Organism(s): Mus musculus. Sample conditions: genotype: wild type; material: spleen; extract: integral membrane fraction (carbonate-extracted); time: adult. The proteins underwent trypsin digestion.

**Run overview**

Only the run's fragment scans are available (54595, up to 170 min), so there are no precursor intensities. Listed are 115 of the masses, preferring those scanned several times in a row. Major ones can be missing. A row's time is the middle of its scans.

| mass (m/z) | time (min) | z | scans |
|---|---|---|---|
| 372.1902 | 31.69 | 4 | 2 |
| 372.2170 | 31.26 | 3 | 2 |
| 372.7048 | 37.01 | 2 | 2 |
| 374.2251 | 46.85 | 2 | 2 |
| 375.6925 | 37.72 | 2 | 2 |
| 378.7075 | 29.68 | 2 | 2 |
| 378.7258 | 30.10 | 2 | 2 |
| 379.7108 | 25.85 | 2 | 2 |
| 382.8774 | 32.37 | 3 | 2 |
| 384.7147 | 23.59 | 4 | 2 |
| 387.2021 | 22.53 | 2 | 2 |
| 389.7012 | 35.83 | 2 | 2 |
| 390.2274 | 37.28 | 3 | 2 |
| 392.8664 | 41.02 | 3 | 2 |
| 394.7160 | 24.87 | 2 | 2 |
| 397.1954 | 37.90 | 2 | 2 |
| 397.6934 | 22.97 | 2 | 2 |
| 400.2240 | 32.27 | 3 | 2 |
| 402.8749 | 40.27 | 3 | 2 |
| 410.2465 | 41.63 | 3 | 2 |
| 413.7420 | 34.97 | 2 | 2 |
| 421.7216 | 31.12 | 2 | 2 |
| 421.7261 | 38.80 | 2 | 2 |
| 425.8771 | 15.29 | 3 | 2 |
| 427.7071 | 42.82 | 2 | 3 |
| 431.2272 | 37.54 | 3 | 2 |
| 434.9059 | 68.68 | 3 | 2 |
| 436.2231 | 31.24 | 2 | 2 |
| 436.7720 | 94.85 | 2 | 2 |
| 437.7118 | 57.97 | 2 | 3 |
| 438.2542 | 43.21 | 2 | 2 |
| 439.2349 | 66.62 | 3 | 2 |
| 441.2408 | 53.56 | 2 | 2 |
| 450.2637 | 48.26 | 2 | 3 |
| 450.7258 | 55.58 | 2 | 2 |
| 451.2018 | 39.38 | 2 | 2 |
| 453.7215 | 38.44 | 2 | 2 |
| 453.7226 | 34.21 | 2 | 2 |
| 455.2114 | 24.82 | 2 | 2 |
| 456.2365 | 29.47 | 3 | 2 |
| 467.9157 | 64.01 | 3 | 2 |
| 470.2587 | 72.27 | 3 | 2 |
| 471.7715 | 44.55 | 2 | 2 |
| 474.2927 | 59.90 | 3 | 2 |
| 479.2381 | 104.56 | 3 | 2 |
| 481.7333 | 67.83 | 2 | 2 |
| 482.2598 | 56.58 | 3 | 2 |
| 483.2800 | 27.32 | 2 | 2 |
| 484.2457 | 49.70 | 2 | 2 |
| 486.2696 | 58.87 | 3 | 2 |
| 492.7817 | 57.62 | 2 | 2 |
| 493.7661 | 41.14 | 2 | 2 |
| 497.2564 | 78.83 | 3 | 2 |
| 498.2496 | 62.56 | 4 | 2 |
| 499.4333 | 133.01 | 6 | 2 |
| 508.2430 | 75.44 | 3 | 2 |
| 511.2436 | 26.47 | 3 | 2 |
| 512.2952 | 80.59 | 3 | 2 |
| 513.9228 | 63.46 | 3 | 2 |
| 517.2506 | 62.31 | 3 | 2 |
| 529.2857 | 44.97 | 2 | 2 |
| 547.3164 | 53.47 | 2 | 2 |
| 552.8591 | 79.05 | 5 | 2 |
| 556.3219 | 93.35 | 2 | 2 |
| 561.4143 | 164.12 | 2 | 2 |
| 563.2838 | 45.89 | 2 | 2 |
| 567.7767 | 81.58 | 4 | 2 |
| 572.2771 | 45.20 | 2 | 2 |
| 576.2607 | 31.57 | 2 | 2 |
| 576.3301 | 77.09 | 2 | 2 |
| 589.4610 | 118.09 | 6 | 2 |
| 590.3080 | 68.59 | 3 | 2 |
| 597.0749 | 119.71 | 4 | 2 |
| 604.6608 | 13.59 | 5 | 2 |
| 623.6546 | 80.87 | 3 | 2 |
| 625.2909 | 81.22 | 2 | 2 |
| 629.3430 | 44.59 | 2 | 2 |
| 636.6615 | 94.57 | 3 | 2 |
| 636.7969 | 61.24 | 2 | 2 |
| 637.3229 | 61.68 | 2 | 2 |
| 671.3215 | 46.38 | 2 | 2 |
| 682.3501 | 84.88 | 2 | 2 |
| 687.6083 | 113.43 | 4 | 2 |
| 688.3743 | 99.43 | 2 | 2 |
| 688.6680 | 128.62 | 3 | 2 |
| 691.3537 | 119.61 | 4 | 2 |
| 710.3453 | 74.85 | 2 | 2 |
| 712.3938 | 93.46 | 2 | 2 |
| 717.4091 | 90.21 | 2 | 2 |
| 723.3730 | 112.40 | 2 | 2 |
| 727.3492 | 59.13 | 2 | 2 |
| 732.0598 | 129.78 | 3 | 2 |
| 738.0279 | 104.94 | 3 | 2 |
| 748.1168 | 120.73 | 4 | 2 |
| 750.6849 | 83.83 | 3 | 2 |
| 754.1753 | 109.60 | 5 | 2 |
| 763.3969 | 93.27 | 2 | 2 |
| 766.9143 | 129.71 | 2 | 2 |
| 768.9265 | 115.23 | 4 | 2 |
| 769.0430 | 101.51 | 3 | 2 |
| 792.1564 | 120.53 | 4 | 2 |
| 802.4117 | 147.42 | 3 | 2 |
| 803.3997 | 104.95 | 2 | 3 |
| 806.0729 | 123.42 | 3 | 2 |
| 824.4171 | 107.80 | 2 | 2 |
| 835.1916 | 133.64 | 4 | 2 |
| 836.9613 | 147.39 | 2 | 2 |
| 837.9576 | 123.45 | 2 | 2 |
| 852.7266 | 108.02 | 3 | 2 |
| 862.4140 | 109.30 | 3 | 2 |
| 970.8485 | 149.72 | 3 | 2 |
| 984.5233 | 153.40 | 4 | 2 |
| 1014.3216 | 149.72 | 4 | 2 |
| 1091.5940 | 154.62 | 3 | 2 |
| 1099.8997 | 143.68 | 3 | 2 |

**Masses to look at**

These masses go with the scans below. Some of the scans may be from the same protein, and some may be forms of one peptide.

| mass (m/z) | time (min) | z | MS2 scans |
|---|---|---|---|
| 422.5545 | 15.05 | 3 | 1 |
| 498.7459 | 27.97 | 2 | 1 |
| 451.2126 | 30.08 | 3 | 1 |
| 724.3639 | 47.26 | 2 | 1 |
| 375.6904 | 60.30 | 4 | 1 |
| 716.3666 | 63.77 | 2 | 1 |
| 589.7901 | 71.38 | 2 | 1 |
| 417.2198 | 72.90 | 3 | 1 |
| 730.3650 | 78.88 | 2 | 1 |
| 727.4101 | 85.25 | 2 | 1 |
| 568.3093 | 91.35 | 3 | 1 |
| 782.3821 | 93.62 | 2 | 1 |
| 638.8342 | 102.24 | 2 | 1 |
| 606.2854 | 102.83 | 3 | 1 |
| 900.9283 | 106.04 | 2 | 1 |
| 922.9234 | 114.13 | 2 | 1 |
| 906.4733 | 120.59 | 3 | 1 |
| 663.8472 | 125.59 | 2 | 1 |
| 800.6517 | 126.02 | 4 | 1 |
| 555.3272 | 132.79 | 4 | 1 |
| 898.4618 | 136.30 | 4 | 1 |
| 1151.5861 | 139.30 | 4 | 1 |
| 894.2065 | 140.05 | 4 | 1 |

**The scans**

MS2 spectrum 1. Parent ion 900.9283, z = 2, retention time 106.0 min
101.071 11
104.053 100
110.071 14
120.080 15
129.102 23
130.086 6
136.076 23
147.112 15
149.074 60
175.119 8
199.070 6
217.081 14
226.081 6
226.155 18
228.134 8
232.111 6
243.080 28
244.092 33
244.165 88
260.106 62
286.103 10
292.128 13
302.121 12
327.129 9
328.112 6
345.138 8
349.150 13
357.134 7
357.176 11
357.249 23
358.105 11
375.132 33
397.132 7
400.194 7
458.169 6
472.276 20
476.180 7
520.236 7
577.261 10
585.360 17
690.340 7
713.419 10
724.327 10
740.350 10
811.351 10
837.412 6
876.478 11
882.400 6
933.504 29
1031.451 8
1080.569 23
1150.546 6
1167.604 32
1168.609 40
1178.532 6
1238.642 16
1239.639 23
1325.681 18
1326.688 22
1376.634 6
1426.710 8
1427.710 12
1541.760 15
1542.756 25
Possible sequences:
#1 MQDTSASFGYQLDLPK (high)
Source protein: Mitochondrial import receptor subunit TOM40 homolog (Tomm40, Q9QYA2)
Ions assigned:
ion	m/z
immonium Q	101.07
immonium M	104.05
immonium F	120.08
y1-H2O	129.10
y1-NH3	130.09
immonium Y	136.08
y1	147.11
internal-DT-H2O	199.07
internal-DT	217.08
y2-H2O	226.16
a2	232.11
b2-NH3	243.08
internal-QD	244.09
y2	244.17
b2	260.11
internal-YQ	292.13
internal-QDT-H2O	327.13
internal-QDT	345.14
internal-GYQ	349.15
internal-QLD	357.18
y3	357.25
b3-NH3	358.11
b3	375.13
b4-H2O	458.17
y4	472.28
b4	476.18
internal-YQLD	520.24
y5	585.36
y6	713.42
y7	876.48
y8	933.50
y9	1080.57
y10	1167.60
y10 13C	1168.61
y11	1238.64
y11 13C	1239.64
y12	1325.68
y12 13C	1326.69
y13	1426.71
y13 13C	1427.71
y14	1541.76
y14 13C	1542.76

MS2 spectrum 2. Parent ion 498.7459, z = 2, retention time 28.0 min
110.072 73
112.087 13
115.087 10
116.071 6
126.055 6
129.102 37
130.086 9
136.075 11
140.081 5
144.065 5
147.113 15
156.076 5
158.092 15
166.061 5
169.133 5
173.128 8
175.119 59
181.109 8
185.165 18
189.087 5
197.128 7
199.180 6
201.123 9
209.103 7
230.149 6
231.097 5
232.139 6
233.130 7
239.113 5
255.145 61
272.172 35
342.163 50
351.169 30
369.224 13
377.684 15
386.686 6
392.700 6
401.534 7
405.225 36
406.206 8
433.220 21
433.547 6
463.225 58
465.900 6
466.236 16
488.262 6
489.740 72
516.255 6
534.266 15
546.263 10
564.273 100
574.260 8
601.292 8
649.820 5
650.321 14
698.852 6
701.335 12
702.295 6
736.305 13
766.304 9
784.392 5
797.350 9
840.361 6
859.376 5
Possible sequences:
#1 (-17.03)-QLAHTGSSGR (high)
Source protein: SH3 domain-binding protein 1 (Sh3bp1, P55194)
Ions assigned:
ion	m/z
immonium H	110.07
immonium R-NH3	112.09
y1-NH3	158.09
y1	175.12
internal-AH-CO	181.11
a2	197.13
internal-AH	209.10
y2	232.14
internal-HT	239.11
y7-H2O++	342.16
y7++	351.17
y8-H2O++	377.68
y8++	386.69
a4	405.23
y4	406.21
b4	433.22
y5	463.23
precursor-H2O++	489.74
b5-H2O	516.26
b5	534.27
y6-H2O	546.26
y6	564.27
b6-NH3	574.26
y7	701.34

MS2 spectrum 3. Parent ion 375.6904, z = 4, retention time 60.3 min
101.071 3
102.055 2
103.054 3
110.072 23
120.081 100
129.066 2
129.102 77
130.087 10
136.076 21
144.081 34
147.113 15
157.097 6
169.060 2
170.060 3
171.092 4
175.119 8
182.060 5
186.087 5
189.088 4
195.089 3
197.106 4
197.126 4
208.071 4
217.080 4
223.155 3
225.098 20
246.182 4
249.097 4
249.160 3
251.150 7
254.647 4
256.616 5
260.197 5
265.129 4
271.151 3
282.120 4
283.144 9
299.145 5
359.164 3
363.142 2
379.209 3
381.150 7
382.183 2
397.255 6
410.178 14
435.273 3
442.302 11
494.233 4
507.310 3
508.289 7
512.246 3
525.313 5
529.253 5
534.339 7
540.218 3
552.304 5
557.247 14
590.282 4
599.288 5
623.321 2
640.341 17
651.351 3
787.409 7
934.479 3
Possible sequences:
#1 GVSHGQFFDQHLK (high)
Source protein: Alpha-1,3-mannosyl-glycoprotein 2-beta-N-acetylglucosaminyltransferase (Mgat1, P27808)
Ions assigned:
ion	m/z
immonium Q	101.07
immonium H	110.07
immonium F	120.08
a2	129.10
y1-NH3	130.09
y1	147.11
b2	157.10
internal-GQ	186.09
internal-HG	195.09
internal-HL-CO	223.16
internal-SH	225.10
internal-HL	251.15
y4-NH3++	254.65
y2	260.20
internal-SHG	282.12
internal-QHL	379.21
internal-DQH	381.15
y3	397.26
internal-SHGQ	410.18
internal-DQHL	494.23
y4-NH3	508.29
y4	525.31
y5	640.34
y6	787.41
y7	934.48

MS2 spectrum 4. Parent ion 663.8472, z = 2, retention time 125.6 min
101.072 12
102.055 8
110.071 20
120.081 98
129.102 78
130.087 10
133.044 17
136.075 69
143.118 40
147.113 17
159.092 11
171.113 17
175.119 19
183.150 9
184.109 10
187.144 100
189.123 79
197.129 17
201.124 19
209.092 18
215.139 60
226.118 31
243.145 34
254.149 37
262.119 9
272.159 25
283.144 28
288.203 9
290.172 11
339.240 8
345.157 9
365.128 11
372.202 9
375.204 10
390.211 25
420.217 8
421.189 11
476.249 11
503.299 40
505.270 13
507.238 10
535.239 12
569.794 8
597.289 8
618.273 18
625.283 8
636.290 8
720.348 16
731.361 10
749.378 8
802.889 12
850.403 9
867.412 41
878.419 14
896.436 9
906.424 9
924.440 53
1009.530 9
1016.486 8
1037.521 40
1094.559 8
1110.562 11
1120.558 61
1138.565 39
Possible sequences:
#1 NKFLC(+57.02)GFGLTIG (high)
Source protein: Mitochondrial import receptor subunit TOM40 homolog (Tomm40, Q9QYA2)
Ions assigned:
ion	m/z
immonium F	120.08
immonium C(cam)	133.04
y2-H2O	171.11
internal-LT-CO	187.14
y2	189.12
internal-LT-H2O	197.13
internal-LT	215.14
b2-NH3	226.12
b2	243.15
internal-GFG	262.12
y3-H2O	272.16
y3	290.17
internal-C(+57.02)GF	365.13
b3-H2O	372.20
internal-GFGL	375.20
b3	390.21
internal-FLC(+57.02)	421.19
b4	503.30
b10++	569.79
b6	720.35
b7-NH3	850.40
b7	867.41
b8-H2O	906.42
b8	924.44
a9	1009.53
b9	1037.52
b10-H2O	1120.56
b10	1138.57

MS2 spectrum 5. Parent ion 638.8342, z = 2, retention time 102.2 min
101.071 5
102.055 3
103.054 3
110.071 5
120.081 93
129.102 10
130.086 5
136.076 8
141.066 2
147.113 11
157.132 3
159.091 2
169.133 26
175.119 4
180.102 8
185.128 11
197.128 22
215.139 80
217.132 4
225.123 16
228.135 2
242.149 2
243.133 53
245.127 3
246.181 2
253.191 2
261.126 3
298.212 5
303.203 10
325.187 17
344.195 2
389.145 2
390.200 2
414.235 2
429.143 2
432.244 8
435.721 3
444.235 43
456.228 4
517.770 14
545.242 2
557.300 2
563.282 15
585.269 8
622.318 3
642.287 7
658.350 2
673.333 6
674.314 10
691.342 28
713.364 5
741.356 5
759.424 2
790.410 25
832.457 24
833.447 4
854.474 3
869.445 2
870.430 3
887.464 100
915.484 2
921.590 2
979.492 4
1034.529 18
Possible sequences:
#1 ELFPVQMEGVK (high)
Source protein: Mitochondrial import receptor subunit TOM40 homolog (Tomm40, Q9QYA2)
Ions assigned:
ion	m/z
immonium Q	101.07
a1	102.06
immonium F	120.08
y1-H2O	129.10
y1-NH3	130.09
y1	147.11
internal-PV-CO	169.13
internal-PV	197.13
a2	215.14
internal-FP-CO	217.13
b2-H2O	225.12
internal-VQ	228.14
b2	243.13
internal-FP	245.13
y2	246.18
y3	303.20
internal-PVQ	325.19
internal-FPV	344.20
internal-QME	389.15
b3	390.20
y4-H2O	414.24
y4	432.24
y8-NH3++	435.72
y8++	444.24
internal-PVQM	456.23
y9++	517.77
y5	563.28
internal-PVQME	585.27
internal-PVQMEG	642.29
y6-H2O	673.33
y6-NH3	674.31
y6	691.34
y7	790.41
y8-H2O	869.45
y8-NH3	870.43
y8	887.46
y9	1034.53

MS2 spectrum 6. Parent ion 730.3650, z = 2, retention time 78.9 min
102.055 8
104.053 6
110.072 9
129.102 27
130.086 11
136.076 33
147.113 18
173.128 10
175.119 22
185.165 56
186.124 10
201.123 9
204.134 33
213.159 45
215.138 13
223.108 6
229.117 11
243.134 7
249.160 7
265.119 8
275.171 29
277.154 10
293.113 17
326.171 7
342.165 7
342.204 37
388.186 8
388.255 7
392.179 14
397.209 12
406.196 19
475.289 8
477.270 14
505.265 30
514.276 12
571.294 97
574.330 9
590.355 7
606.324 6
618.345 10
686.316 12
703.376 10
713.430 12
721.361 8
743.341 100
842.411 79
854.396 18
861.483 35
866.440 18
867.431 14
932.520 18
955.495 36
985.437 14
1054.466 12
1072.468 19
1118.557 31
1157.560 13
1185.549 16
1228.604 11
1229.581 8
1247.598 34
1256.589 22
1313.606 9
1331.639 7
Possible sequences: unidentified

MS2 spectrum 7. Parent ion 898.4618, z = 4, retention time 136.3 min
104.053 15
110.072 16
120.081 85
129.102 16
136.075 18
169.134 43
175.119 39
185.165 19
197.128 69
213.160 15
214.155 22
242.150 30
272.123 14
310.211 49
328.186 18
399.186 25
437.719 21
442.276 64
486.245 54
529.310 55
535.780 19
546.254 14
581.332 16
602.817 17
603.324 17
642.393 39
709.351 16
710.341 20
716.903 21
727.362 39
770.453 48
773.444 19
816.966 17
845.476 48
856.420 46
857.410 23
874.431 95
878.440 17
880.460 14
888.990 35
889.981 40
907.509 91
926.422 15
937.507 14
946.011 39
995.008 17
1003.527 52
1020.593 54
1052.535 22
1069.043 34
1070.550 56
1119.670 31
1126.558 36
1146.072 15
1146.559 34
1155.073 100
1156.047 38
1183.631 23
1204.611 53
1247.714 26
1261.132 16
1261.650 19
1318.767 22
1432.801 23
Possible sequences:
#1 QLSPTEAFPVLVGDMDNSGSLNAQVIHQLSPGLR (high)
Source protein: Mitochondrial import receptor subunit TOM40 homolog (Tomm40, Q9QYA2)
Ions assigned:
ion	m/z
immonium M	104.05
immonium H	110.07
immonium F	120.08
internal-PV-CO	169.13
y1	175.12
internal-VL-CO	185.17
internal-PV	197.13
internal-VL	213.16
a2	214.16
b2	242.15
internal-VGD	272.12
internal-PVL	310.21
internal-PTEA	399.19
y4	442.28
y5	529.31
internal-PTEAF	546.25
internal-PVLVGD	581.33
y6	642.39
b7-H2O	709.35
b7-NH3	710.34
y13++	716.90
b7	727.36
y7	770.45
y14++	773.44
y15++	816.97
y16++	845.48
b8-H2O	856.42
b8-NH3	857.41
b8	874.43
y17++	888.99
y8	907.51
y18-NH3++	937.51
y18++	946.01
y19-NH3++	995.01
y19++	1003.53
y9	1020.59
b10-H2O	1052.54
y20++	1069.04
b10	1070.55
y10	1119.67
y21++	1126.56
y22-H2O++	1146.07
y22-NH3++	1146.56
y22++	1155.07
b11	1183.63
y23++	1204.61
y11	1247.71
y24++	1261.13
y12	1318.77
y13	1432.80

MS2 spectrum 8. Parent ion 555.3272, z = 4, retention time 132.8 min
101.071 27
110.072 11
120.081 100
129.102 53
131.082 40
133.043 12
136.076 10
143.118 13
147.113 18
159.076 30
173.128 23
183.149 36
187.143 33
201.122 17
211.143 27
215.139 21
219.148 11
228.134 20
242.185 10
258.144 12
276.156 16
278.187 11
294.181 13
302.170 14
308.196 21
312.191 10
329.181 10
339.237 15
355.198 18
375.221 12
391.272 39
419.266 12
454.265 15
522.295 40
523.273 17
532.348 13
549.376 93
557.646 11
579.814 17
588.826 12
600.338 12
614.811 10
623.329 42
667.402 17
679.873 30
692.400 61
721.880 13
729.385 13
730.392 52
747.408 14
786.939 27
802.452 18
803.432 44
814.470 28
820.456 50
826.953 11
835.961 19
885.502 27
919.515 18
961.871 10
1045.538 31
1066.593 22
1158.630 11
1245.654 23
Possible sequences:
#1 KLPPLPLTLSLC(+57.02)AFLNHRK (high)
Source protein: Mitochondrial import receptor subunit TOM40 homolog (Tomm40, Q9QYA2)
Ions assigned:
ion	m/z
immonium H	110.07
immonium F	120.08
y1-H2O	129.10
immonium C(cam)	133.04
y1	147.11
internal-LS-CO	173.13
internal-LP-CO	183.15
internal-LT-CO	187.14
internal-LS	201.12
internal-LP	211.14
internal-LT	215.14
internal-LN	228.13
b2	242.19
internal-PLT-H2O	294.18
internal-TLS	302.17
internal-LPP	308.20
internal-PLT	312.19
b3	339.24
b4-NH3	419.27
y8++	523.27
b5-NH3	532.35
b5	549.38
y9++	579.81
y10-NH3++	614.81
y10++	623.33
y5	667.40
y11++	679.87
y12-NH3++	721.88
y12++	730.39
y13++	786.94
y6	814.47
y14-NH3++	826.95
y7	885.50
y8	1045.54
y9	1158.63
y10	1245.65
Probably mixed in: SALTVQFVQGIFVEK (3+, m/z 555.98): b2 159.08, y2 276.16, y3 375.22, y4 522.30, b6 600.34, y6 692.40, b7 747.41, y7 820.46, y9 1066.59

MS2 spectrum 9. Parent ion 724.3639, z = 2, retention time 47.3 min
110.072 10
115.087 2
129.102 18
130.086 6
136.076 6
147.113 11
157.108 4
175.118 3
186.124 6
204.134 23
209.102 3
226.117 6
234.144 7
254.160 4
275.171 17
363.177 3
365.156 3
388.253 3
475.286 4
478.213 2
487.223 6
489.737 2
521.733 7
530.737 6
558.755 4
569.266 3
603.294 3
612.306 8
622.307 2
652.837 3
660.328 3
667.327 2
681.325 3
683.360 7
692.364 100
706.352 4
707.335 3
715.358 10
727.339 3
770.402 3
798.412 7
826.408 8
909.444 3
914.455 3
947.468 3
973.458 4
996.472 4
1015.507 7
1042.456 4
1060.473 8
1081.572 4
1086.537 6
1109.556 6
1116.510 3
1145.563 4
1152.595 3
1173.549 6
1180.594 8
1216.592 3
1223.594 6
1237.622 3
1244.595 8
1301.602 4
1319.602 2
Possible sequences:
#1 RPGEEGTVM(+15.99)SLAGK (high)
Source protein: Mitochondrial import receptor subunit TOM40 homolog (Tomm40, Q9QYA2)
Ions assigned:
ion	m/z
y1-H2O	129.10
y1-NH3	130.09
y1	147.11
y2-H2O	186.12
y2	204.13
b2	254.16
y3	275.17
y4	388.25
y5	475.29
b9-H2O++	478.21
b9++	487.22
b10-H2O++	521.73
b10++	530.74
b5	569.27
precursor-CH4SO++	692.36
precursor-H2O++	715.36
b7	727.34
a8	798.41
b8	826.41
b9-CH4SO	909.44
b10-CH4SO	996.47
b10-H2O	1042.46
b10	1060.47
b11-CH4SO	1109.56
a11	1145.56
b11	1173.55
b12-CH4SO	1180.59
a12	1216.59
b13-CH4SO	1237.62
b12	1244.60
b13	1301.60

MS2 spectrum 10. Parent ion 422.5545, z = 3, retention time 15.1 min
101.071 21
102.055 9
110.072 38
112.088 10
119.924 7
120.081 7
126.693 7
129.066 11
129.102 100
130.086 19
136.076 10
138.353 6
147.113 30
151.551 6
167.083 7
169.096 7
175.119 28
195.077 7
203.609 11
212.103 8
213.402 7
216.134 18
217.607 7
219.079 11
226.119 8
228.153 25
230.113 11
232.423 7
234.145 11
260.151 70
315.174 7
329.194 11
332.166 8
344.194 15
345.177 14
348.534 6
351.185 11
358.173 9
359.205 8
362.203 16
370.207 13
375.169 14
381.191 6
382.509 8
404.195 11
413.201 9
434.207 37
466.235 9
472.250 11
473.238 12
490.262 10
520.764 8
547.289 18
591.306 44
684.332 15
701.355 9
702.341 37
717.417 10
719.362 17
Possible sequences:
#1 SKM(+15.99)AIQTQQSK (high)
Source protein: Mitochondrial import receptor subunit TOM40 homolog (Tomm40, Q9QYA2)
Ions assigned:
ion	m/z
immonium Q	101.07
y1-H2O	129.10
y1-NH3	130.09
y1	147.11
b2	216.13
b4++	217.61
y2	234.15
internal-M(+15.99)AI	332.17
y3-H2O	344.19
y3-NH3	345.18
y6-H2O++	351.19
internal-QTQ	358.17
y3	362.20
b4-CH4SO	370.21
b4	434.21
y4-H2O	472.25
y4-NH3	473.24
y4	490.26
b5	547.29
y5	591.31
y6-H2O	701.36
y6-NH3	702.34
y6	719.36

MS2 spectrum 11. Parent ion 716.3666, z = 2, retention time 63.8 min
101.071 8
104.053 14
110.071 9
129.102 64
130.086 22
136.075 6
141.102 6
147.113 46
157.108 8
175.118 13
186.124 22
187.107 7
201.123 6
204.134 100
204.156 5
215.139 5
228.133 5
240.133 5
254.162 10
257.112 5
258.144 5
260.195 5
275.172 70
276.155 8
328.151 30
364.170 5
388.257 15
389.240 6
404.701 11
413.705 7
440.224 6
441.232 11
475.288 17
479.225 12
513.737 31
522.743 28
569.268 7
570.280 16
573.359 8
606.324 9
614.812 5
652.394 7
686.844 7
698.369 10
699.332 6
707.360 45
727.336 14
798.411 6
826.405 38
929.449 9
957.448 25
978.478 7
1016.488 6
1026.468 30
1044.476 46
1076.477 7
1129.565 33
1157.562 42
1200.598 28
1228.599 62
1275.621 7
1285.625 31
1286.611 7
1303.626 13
Compared with scan 9, this peptide measures about 15.99 Da lighter. Shared peaks include that scan's b5, b7, b8, y1, y2, y3, y4 and y5. Moved by the same mass, divided by the ion's charge: scan 9's b9++ to 479.23, b10 to 1044.48, b10++ to 522.74, b11 to 1157.56, b12 to 1228.60.
Possible sequences:
#1 RPGEEGTVMSLAGK (high)
Source protein: Mitochondrial import receptor subunit TOM40 homolog (Tomm40, Q9QYA2)
Ions assigned:
ion	m/z
immonium M	104.05
y1-H2O	129.10
y1-NH3	130.09
y1	147.11
y2-H2O	186.12
y2-NH3	187.11
internal-TV	201.12
y2	204.13
b2	254.16
y3-NH3	258.14
y3	275.17
b7++	364.17
y4	388.26
b8-H2O++	404.70
b8++	413.71
b4	440.22
y5	475.29
b9++	479.23
b10-H2O++	513.74
b10++	522.74
b5	569.27
b11-H2O++	570.28
y6	606.32
precursor-H2O++	707.36
b7	727.34
a8	798.41
b8	826.41
a9	929.45
b9	957.45
a10	1016.49
b10-H2O	1026.47
b10	1044.48
a11	1129.57
b11	1157.56
a12	1200.60
b12	1228.60
y13	1275.62
b13	1285.63

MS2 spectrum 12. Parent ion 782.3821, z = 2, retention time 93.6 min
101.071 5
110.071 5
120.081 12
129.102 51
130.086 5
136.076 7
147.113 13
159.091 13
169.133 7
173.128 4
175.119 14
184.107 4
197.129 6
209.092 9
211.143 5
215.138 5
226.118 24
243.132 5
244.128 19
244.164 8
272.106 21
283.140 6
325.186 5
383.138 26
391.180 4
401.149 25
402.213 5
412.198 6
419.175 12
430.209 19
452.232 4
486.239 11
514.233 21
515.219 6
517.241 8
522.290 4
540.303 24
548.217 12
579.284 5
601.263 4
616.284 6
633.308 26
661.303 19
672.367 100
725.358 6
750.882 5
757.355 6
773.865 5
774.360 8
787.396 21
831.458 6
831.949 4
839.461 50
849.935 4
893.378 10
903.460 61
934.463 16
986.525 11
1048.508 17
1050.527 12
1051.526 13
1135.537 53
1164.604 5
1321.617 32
Possible sequences:
#1 C(+39.99)KELFPVQM(+15.99)EGVK (medium)
Source protein: Mitochondrial import receptor subunit TOM40 homolog (Tomm40, Q9QYA2), if the peptide is right
Ions assigned:
ion	m/z
immonium Q	101.07
immonium F	120.08
y1-H2O	129.10
y1-NH3	130.09
y1	147.11
b2	272.11
internal-PVQ	325.19
b3-H2O	383.14
b3	401.15
y8++	452.23
a4	486.24
b4	514.23
y5	579.28
internal-PVQM(+15.99)E	601.26
a5	633.31
b5	661.30
precursor-NH3++	773.87
precursor-NH3++ 13C	774.36
y8-CH4SO	839.46
y8	903.46
y9-CH4SO	986.53
y9	1050.53
y9 13C	1051.53

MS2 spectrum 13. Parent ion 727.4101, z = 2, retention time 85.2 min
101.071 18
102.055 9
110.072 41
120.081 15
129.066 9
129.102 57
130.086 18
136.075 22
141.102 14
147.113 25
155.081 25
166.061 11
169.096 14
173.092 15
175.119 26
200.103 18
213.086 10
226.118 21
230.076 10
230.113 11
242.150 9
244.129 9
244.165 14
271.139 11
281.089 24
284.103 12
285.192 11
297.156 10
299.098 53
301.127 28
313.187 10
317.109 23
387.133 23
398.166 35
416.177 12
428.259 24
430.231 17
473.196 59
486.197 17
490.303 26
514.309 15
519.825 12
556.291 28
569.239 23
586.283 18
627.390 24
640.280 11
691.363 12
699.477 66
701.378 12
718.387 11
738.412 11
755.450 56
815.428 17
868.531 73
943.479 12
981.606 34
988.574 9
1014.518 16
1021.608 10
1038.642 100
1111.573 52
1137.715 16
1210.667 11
Possible sequences:
#1 (+27.99)-NSSVGLIQLNRPK (fairly high)
Source protein: Enoyl-CoA hydratase, mitochondrial (Echs1, Q8BH95)
Ions assigned:
ion	m/z
immonium Q	101.07
y1-H2O	129.10
y1-NH3	130.09
y1	147.11
internal-SVG-H2O	226.12
b2	230.08
internal-IQ	242.15
internal-SVG	244.13
y2	244.17
b3-H2O	299.10
b3	317.11
b4-H2O	398.17
b4	416.18
b5	473.20
y4	514.31
y9++	519.83
b6	586.28
y5	627.39
y6	755.45
y7	868.53
y8	981.61
y9-NH3	1021.61
y9	1038.64
y10	1137.72
b11	1210.67

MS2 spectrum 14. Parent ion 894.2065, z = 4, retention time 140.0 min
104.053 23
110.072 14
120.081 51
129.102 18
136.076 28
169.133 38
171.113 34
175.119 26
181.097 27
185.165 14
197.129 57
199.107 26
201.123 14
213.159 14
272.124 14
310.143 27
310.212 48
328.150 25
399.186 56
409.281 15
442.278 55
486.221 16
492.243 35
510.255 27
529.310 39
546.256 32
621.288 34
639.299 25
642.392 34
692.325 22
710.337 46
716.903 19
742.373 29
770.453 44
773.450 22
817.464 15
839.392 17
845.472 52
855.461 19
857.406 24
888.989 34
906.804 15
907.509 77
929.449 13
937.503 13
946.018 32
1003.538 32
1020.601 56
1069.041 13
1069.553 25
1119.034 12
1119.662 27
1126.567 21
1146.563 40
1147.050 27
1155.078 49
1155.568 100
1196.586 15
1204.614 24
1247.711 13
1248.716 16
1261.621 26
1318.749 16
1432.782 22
Relative to scan 7, the neutral mass is about 17.02 Da lighter. Recurring here: that scan's y16++, y17++, y18++, y19++, y20++, y21++, y22++ and y23++. Shifted by that mass: that scan's b7 to 710.34, b8 to 857.41.
Possible sequences:
#1 (-17.03)-QLSPTEAFPVLVGDMDNSGSLNAQVIHQLSPGLR (high)
Source protein: Mitochondrial import receptor subunit TOM40 homolog (Tomm40, Q9QYA2)
Ions assigned:
ion	m/z
immonium M	104.05
immonium H	110.07
immonium F	120.08
internal-GL	171.11
y1	175.12
internal-PT-H2O	181.10
internal-VL-CO	185.17
a2	197.13
internal-PT	199.11
internal-LS	201.12
internal-VL	213.16
internal-VGD	272.12
internal-PTE-H2O	310.14
internal-PVL	310.21
internal-PTE	328.15
internal-PTEA	399.19
internal-PVLV	409.28
y4	442.28
b5-H2O	492.24
b5	510.26
y5	529.31
internal-PTEAF	546.26
b6-H2O	621.29
b6	639.30
y6	642.39
b7-H2O	692.33
b7	710.34
y13++	716.90
y7	770.45
y14++	773.45
b8-H2O	839.39
y16++	845.47
b8	857.41
y17++	888.99
y8	907.51
y18-NH3++	937.50
y18++	946.02
y19++	1003.54
y9	1020.60
y20++	1069.04
y10	1119.66
y21++	1126.57
y22-NH3++	1146.56
y22++	1155.08
y23++	1204.61
y11	1247.71
y11 13C	1248.72
y12	1318.75
y13	1432.78

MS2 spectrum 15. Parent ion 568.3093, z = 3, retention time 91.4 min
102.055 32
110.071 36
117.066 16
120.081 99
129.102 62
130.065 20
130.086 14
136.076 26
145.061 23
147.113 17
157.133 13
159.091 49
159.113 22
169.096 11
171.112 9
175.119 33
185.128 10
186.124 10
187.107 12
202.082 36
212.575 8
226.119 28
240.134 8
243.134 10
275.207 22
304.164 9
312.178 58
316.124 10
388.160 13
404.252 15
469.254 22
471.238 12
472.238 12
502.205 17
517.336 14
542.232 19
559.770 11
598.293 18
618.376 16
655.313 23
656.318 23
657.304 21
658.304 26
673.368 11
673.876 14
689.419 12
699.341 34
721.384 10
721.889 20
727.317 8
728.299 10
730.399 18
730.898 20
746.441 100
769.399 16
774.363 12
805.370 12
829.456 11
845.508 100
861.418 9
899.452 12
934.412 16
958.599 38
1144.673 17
Possible sequences:
#1 GSVNSNWIVGATLEKK (high)
Source protein: Mitochondrial import receptor subunit TOM40 homolog (Tomm40, Q9QYA2)
Ions assigned:
ion	m/z
immonium E	102.06
a2	117.07
y1-H2O	129.10
y1-NH3	130.09
b2	145.06
y1	147.11
immonium W	159.09
b3-H2O	226.12
y2	275.21
internal-NSN	316.12
internal-SNW	388.16
y3	404.25
internal-NSNW	502.21
y4	517.34
y5	618.38
y6	689.42
y13-NH3++	721.89
b7-H2O	727.32
b7-NH3	728.30
y13++	730.40
y13++ 13C	730.90
y7	746.44
y8	845.51
y9	958.60
y10	1144.67

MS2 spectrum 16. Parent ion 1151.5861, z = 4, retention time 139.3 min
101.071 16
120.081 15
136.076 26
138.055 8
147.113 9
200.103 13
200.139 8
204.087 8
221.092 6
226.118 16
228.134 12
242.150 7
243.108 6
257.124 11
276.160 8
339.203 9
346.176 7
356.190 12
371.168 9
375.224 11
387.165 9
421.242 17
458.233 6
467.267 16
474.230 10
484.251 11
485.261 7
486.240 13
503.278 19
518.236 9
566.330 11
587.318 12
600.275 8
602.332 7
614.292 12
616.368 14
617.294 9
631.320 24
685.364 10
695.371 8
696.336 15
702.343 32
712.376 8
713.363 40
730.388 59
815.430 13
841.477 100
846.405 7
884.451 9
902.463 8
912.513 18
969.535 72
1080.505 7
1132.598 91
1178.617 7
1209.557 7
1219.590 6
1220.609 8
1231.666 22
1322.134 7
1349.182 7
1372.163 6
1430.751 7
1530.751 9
Possible sequences:
#1 LNQQFVPFTQLDLSYLQQEAYDRDFLAQVYGAPQLQVEK (fairly high)
Source protein: Alpha-1,3-mannosyl-glycoprotein 2-beta-N-acetylglucosaminyltransferase (Mgat1, P27808)
Ions assigned:
ion	m/z
immonium Q	101.07
immonium F	120.08
immonium Y	136.08
y1	147.11
internal-AQ	200.10
a2	200.14
internal-YG	221.09
internal-PQ	226.12
b2	228.13
internal-QL	242.15
internal-NQ	243.11
internal-QQ	257.12
internal-PQL	339.20
internal-PFT	346.18
b3	356.19
internal-NQQ	371.17
y3	375.22
internal-DRD	387.17
y7++	421.24
b4	484.25
y4	503.28
internal-NQQF	518.24
internal-PQLQV	566.33
internal-PFTQL	587.32
b5-NH3	614.29
y5	616.37
b5	631.32
internal-PQLQVE	695.37
internal-PFTQLD	702.34
b6-H2O	712.38
b6-NH3	713.36
b6	730.39
y7	841.48
y8	912.51
y9	969.54
y10	1132.60
y21++	1220.61
y11	1231.67
y13	1430.75
b25++	1530.75

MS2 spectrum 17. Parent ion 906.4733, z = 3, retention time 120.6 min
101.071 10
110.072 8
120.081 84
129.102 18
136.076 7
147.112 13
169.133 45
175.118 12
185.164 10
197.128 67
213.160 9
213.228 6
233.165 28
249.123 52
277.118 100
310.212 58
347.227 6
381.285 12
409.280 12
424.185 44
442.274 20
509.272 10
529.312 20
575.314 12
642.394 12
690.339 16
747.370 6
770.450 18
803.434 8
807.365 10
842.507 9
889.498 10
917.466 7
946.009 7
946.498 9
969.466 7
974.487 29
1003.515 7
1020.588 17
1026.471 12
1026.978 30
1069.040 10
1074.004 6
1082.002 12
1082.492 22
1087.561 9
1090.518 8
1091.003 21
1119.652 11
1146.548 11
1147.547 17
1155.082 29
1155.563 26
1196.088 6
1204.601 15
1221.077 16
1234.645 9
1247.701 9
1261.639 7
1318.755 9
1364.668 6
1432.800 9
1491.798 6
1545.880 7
Against scan 7, this peptide measures about 873.42 Da lighter. Recurring here: scan 7's y11, y12, y13, y18++, y19++, y20++, y22++ and y23++. Shifted by that mass: scan 7's b10 to 197.13 (b2 here), b11 to 310.21 (b3 here).
Possible sequences:
#1 PVLVGDMDNSGSLNAQVIHQLSPGLR (high)
Source protein: Mitochondrial import receptor subunit TOM40 homolog (Tomm40, Q9QYA2)
Ions assigned:
ion	m/z
immonium Q	101.07
immonium H	110.07
a2	169.13
y1	175.12
b2	197.13
b3	310.21
a4	381.29
b4	409.28
y4	442.27
y5	529.31
y6	642.39
y7	770.45
y8-H2O	889.50
y18++	946.01
b19++	974.49
y19++	1003.52
y9	1020.59
y20++	1069.04
y10	1119.65
y22-NH3++	1146.55
y22++	1155.08
y23-NH3++	1196.09
y23++	1204.60
y11	1247.70
y12	1318.76
y13	1432.80
y14	1545.88

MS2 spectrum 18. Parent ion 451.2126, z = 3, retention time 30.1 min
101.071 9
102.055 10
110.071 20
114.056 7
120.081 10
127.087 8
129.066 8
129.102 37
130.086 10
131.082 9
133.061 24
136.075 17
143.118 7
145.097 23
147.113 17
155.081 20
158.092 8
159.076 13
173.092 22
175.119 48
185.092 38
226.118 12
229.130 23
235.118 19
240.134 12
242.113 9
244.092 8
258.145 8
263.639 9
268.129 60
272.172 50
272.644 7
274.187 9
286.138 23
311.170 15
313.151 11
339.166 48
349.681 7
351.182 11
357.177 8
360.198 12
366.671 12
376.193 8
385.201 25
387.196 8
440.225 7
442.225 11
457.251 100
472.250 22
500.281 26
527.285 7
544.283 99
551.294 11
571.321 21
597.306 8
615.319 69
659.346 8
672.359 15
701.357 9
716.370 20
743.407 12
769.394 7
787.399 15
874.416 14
Possible sequences:
#1 DQPHSSEVAEPR (high)
Source protein: Consortin (Cnst, Q8CBC4)
Ions assigned:
ion	m/z
immonium Q	101.07
immonium E	102.06
immonium H	110.07
y1-NH3	158.09
y1	175.12
b2	244.09
y2	272.17
a3	313.15
y7-H2O++	385.20
y4	472.25
y5	571.32
y7-H2O	769.39
y7	787.40
y8	874.42

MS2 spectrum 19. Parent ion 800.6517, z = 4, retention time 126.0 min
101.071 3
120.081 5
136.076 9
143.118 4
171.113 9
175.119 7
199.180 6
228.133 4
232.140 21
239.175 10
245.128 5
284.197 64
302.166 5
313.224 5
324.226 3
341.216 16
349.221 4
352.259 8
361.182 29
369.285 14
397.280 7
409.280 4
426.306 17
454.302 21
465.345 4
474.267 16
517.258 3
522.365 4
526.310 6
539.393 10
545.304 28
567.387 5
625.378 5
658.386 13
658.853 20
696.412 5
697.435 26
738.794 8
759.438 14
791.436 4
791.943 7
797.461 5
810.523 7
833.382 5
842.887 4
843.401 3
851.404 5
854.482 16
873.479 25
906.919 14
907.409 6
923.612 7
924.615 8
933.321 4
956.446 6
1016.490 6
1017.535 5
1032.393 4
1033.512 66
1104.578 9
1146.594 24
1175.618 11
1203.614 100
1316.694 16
Possible sequences:
#1 FPIIVSQDC(+57.02)GHEETAQVIASYGTAVTHIR (fairly high)
Source protein: Alpha-1,3-mannosyl-glycoprotein 2-beta-N-acetylglucosaminyltransferase (Mgat1, P27808)
Ions assigned:
ion	m/z
immonium Q	101.07
immonium F	120.08
immonium Y	136.08
y1	175.12
b2	245.13
internal-PII	324.23
internal-QVI	341.22
y4	526.31
y5	625.38
y6	696.41
y7	797.46
b15++	842.89
y8	854.48
b16++	906.92
b17++	956.45
y9	1017.54
y19-NH3++	1033.51
y10	1104.58
y11	1175.62
Probably mixed in: LGILGLC(+57.02)NTLAIEGR (2+, m/z 800.45): b2 171.11, y2 232.14, b3 284.20, y3 361.18, b4 397.28, b5 454.30, y4 474.27, y5 545.30, b6 567.39, y6 658.39, y7 759.44, y8 873.48, y10 1146.59, y11 1203.61, y12 1316.69

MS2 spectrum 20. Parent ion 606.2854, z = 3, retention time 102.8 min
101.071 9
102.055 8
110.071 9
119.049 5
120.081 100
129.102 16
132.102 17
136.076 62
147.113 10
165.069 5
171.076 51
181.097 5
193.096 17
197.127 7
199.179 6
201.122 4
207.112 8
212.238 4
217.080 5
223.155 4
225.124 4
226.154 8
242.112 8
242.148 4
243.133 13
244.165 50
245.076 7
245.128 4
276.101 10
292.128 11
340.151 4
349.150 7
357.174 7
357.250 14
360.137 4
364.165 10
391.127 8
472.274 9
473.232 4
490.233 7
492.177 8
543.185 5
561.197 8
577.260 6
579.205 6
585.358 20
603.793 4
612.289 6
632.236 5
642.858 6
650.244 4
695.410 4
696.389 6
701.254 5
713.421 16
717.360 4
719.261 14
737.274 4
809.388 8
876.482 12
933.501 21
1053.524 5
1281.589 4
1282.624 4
Against scan 1, this peptide measures about 15.99 Da heavier. Recurring here: that scan's y1, y2, y3, y4, y5, y6, y7 and y8. Moved by the same mass: scan 1's b2 to 276.10, b3 to 391.13, b4 to 492.18.
Possible sequences:
#1 M(+15.99)QDTSASFGYQLDLPK (high)
Source protein: Mitochondrial import receptor subunit TOM40 homolog (Tomm40, Q9QYA2)
Ions assigned:
ion	m/z
immonium Q	101.07
immonium F	120.08
y1-H2O	129.10
immonium Y	136.08
y1	147.11
internal-DT	217.08
y2-H2O	226.15
internal-QL	242.15
y2	244.17
b2	276.10
internal-YQ	292.13
internal-GYQ	349.15
internal-QLD	357.17
y3	357.25
b3	391.13
y4	472.27
b4	492.18
b5-H2O	561.20
b5	579.21
y5	585.36
b6-H2O	632.24
b6	650.24
y6-H2O	695.41
y6-NH3	696.39
y6	713.42
b7-H2O	719.26
b7	737.27
y7	876.48
y8	933.50

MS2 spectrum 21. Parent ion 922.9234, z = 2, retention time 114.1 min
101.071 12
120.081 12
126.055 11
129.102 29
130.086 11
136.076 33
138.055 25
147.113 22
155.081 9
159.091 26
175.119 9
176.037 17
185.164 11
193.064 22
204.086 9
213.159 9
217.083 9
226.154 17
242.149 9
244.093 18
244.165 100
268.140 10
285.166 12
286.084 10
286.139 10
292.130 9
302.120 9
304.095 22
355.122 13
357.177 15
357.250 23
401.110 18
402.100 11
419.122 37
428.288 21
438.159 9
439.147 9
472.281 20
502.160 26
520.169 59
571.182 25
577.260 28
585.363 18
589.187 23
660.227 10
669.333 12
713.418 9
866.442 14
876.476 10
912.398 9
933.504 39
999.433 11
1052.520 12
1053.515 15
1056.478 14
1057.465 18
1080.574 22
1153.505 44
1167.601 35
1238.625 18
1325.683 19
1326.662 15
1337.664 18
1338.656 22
Compared with scan 20, this peptide measures about 28.00 Da heavier. Shared peaks include scan 20's y1, y2, y3, y4, y5, y6, y7 and y8. Moved by the same mass: that scan's b2 to 304.10, b3 to 419.12, b4 to 520.17.
Possible sequences:
#1 (+27.99)-M(+15.99)QDTSASFGYQLDLPK (fairly high)
Source protein: Mitochondrial import receptor subunit TOM40 homolog (Tomm40, Q9QYA2)
Ions assigned:
ion	m/z
immonium Q	101.07
immonium F	120.08
y1-H2O	129.10
y1-NH3	130.09
immonium Y	136.08
y1	147.11
b1	176.04
internal-DT	217.08
y2-H2O	226.15
internal-QL	242.15
internal-QD	244.09
y2	244.17
b2-H2O	286.08
internal-YQ	292.13
b2	304.10
b3-CH4SO	355.12
internal-QLD	357.18
y3	357.25
b3-H2O	401.11
b3-NH3	402.10
b3	419.12
y4	472.28
b4-H2O	502.16
b4	520.17
y5	585.36
b5-H2O	589.19
b6-H2O	660.23
y6	713.42
y7	876.48
y8	933.50
y9	1080.57
y10	1167.60
y11	1238.63
y12	1325.68

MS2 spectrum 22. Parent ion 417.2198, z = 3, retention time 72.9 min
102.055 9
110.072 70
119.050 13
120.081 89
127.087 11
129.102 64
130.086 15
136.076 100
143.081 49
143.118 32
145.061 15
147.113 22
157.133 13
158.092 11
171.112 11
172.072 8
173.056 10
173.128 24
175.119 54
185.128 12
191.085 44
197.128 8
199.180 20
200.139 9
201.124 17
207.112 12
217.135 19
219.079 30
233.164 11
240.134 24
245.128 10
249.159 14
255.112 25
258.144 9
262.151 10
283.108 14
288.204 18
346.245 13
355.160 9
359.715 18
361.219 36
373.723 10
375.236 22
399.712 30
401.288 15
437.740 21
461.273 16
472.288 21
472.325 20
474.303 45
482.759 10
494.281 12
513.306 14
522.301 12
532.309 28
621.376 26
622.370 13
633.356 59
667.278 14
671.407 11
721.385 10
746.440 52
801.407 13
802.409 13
Possible sequences:
#1 DGISMLTADAKK (high)
Source protein: Junctional adhesion molecule A (F11r, O88792)
Ions assigned:
ion	m/z
y1-H2O	129.10
y1-NH3	130.09
a2	145.06
y1	147.11
b2	173.06
a3	258.14
y3	346.25
b4-H2O	355.16
y7++	373.72
y4	461.27
y9++	482.76
y5	532.31
y6	633.36
y7	746.44

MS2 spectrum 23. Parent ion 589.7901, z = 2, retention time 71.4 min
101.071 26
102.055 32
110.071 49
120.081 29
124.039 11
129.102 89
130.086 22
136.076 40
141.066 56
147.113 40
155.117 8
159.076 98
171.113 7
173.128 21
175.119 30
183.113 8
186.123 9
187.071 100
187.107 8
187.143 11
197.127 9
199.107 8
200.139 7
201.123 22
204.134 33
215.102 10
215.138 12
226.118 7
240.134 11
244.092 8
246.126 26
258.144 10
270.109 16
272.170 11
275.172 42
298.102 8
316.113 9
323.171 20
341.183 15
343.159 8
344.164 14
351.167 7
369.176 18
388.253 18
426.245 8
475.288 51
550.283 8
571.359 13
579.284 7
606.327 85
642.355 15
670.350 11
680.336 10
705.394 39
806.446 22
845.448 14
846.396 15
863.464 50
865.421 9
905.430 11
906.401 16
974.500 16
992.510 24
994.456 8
Relative to scan 11, the neutral mass is about 253.15 Da lighter. The peaks in common include scan 11's y1, y2, y3, y4, y5 and y6. Moved by the same mass: scan 11's b4 to 187.07 (b2 here), b5 to 316.11 (b3 here).
Possible sequences:
#1 GEEGTVMSLAGK (high)
Source protein: Mitochondrial import receptor subunit TOM40 homolog (Tomm40, Q9QYA2)
Ions assigned:
ion	m/z
immonium E	102.06
y1-H2O	129.10
y1-NH3	130.09
y1	147.11
a2	159.08
internal-TV-CO	173.13
internal-TV-H2O	183.11
y2-H2O	186.12
b2	187.07
y2-NH3	187.11
internal-TV	201.12
y2	204.13
y3-NH3	258.14
y3	275.17
b3-H2O	298.10
b3	316.11
y4	388.25
y5	475.29
y6	606.33
y7	705.39
y8	806.45
y9-H2O	845.45
y9	863.46
y10-H2O	974.50
y10	992.51

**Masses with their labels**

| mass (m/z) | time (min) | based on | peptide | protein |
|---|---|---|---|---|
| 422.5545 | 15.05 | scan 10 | SKM(+15.99)AIQTQQSK | Tomm40 |
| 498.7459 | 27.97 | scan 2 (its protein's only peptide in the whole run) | (-17.03)-QLAHTGSSGR | Sh3bp1 (rests on one peptide) |
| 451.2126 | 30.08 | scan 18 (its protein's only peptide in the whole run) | DQPHSSEVAEPR | Cnst (rests on one peptide) |
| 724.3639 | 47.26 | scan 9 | RPGEEGTVM(+15.99)SLAGK | Tomm40 |
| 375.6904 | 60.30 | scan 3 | GVSHGQFFDQHLK | Mgat1 |
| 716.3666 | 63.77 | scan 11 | RPGEEGTVMSLAGK | Tomm40 |
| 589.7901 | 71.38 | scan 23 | GEEGTVMSLAGK | Tomm40 |
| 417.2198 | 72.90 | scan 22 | DGISMLTADAKK | F11r |
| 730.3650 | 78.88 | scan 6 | unknown | - |
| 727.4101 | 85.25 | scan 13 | (+27.99)-NSSVGLIQLNRPK | Echs1 |
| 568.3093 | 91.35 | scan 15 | GSVNSNWIVGATLEKK | Tomm40 |
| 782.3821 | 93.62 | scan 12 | C(+39.99)KELFPVQM(+15.99)EGVK (uncertain) | Tomm40, if the peptide is right |
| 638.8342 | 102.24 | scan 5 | ELFPVQMEGVK | Tomm40 |
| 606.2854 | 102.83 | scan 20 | M(+15.99)QDTSASFGYQLDLPK | Tomm40 |
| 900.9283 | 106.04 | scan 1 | MQDTSASFGYQLDLPK | Tomm40 |
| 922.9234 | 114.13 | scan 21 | (+27.99)-M(+15.99)QDTSASFGYQLDLPK | Tomm40 |
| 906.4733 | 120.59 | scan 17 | PVLVGDMDNSGSLNAQVIHQLSPGLR | Tomm40 |
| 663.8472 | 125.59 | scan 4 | NKFLC(+57.02)GFGLTIG | Tomm40 |
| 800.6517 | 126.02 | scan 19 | FPIIVSQDC(+57.02)GHEETAQVIASYGTAVTHIR | Mgat1 |
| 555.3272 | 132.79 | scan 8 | KLPPLPLTLSLC(+57.02)AFLNHRK | Tomm40 |
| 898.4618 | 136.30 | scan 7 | QLSPTEAFPVLVGDMDNSGSLNAQVIHQLSPGLR | Tomm40 |
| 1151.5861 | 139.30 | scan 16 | LNQQFVPFTQLDLSYLQQEAYDRDFLAQVYGAPQLQVEK | Mgat1 |
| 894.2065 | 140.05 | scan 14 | (-17.03)-QLSPTEAFPVLVGDMDNSGSLNAQVIHQLSPGLR | Tomm40 |

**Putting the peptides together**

- Scans 1, 4, 5, 7, 8, 9, 10, 11, 14, 15, 17, 20, 21 and 23: 10 peptides of Mitochondrial import receptor subunit TOM40 homolog (Tomm40, Q9QYA2). These scans cover residues 92-102, 140-184, 240-253, 294-309 and 316-361 of its 361 residues. Scan 12 may belong here too.
- Scans 3, 16 and 19: 3 peptides of Alpha-1,3-mannosyl-glycoprotein 2-beta-N-acetylglucosaminyltransferase (Mgat1, P27808). These scans cover residues 137-165, 320-332 and 336-374 of its 447 residues.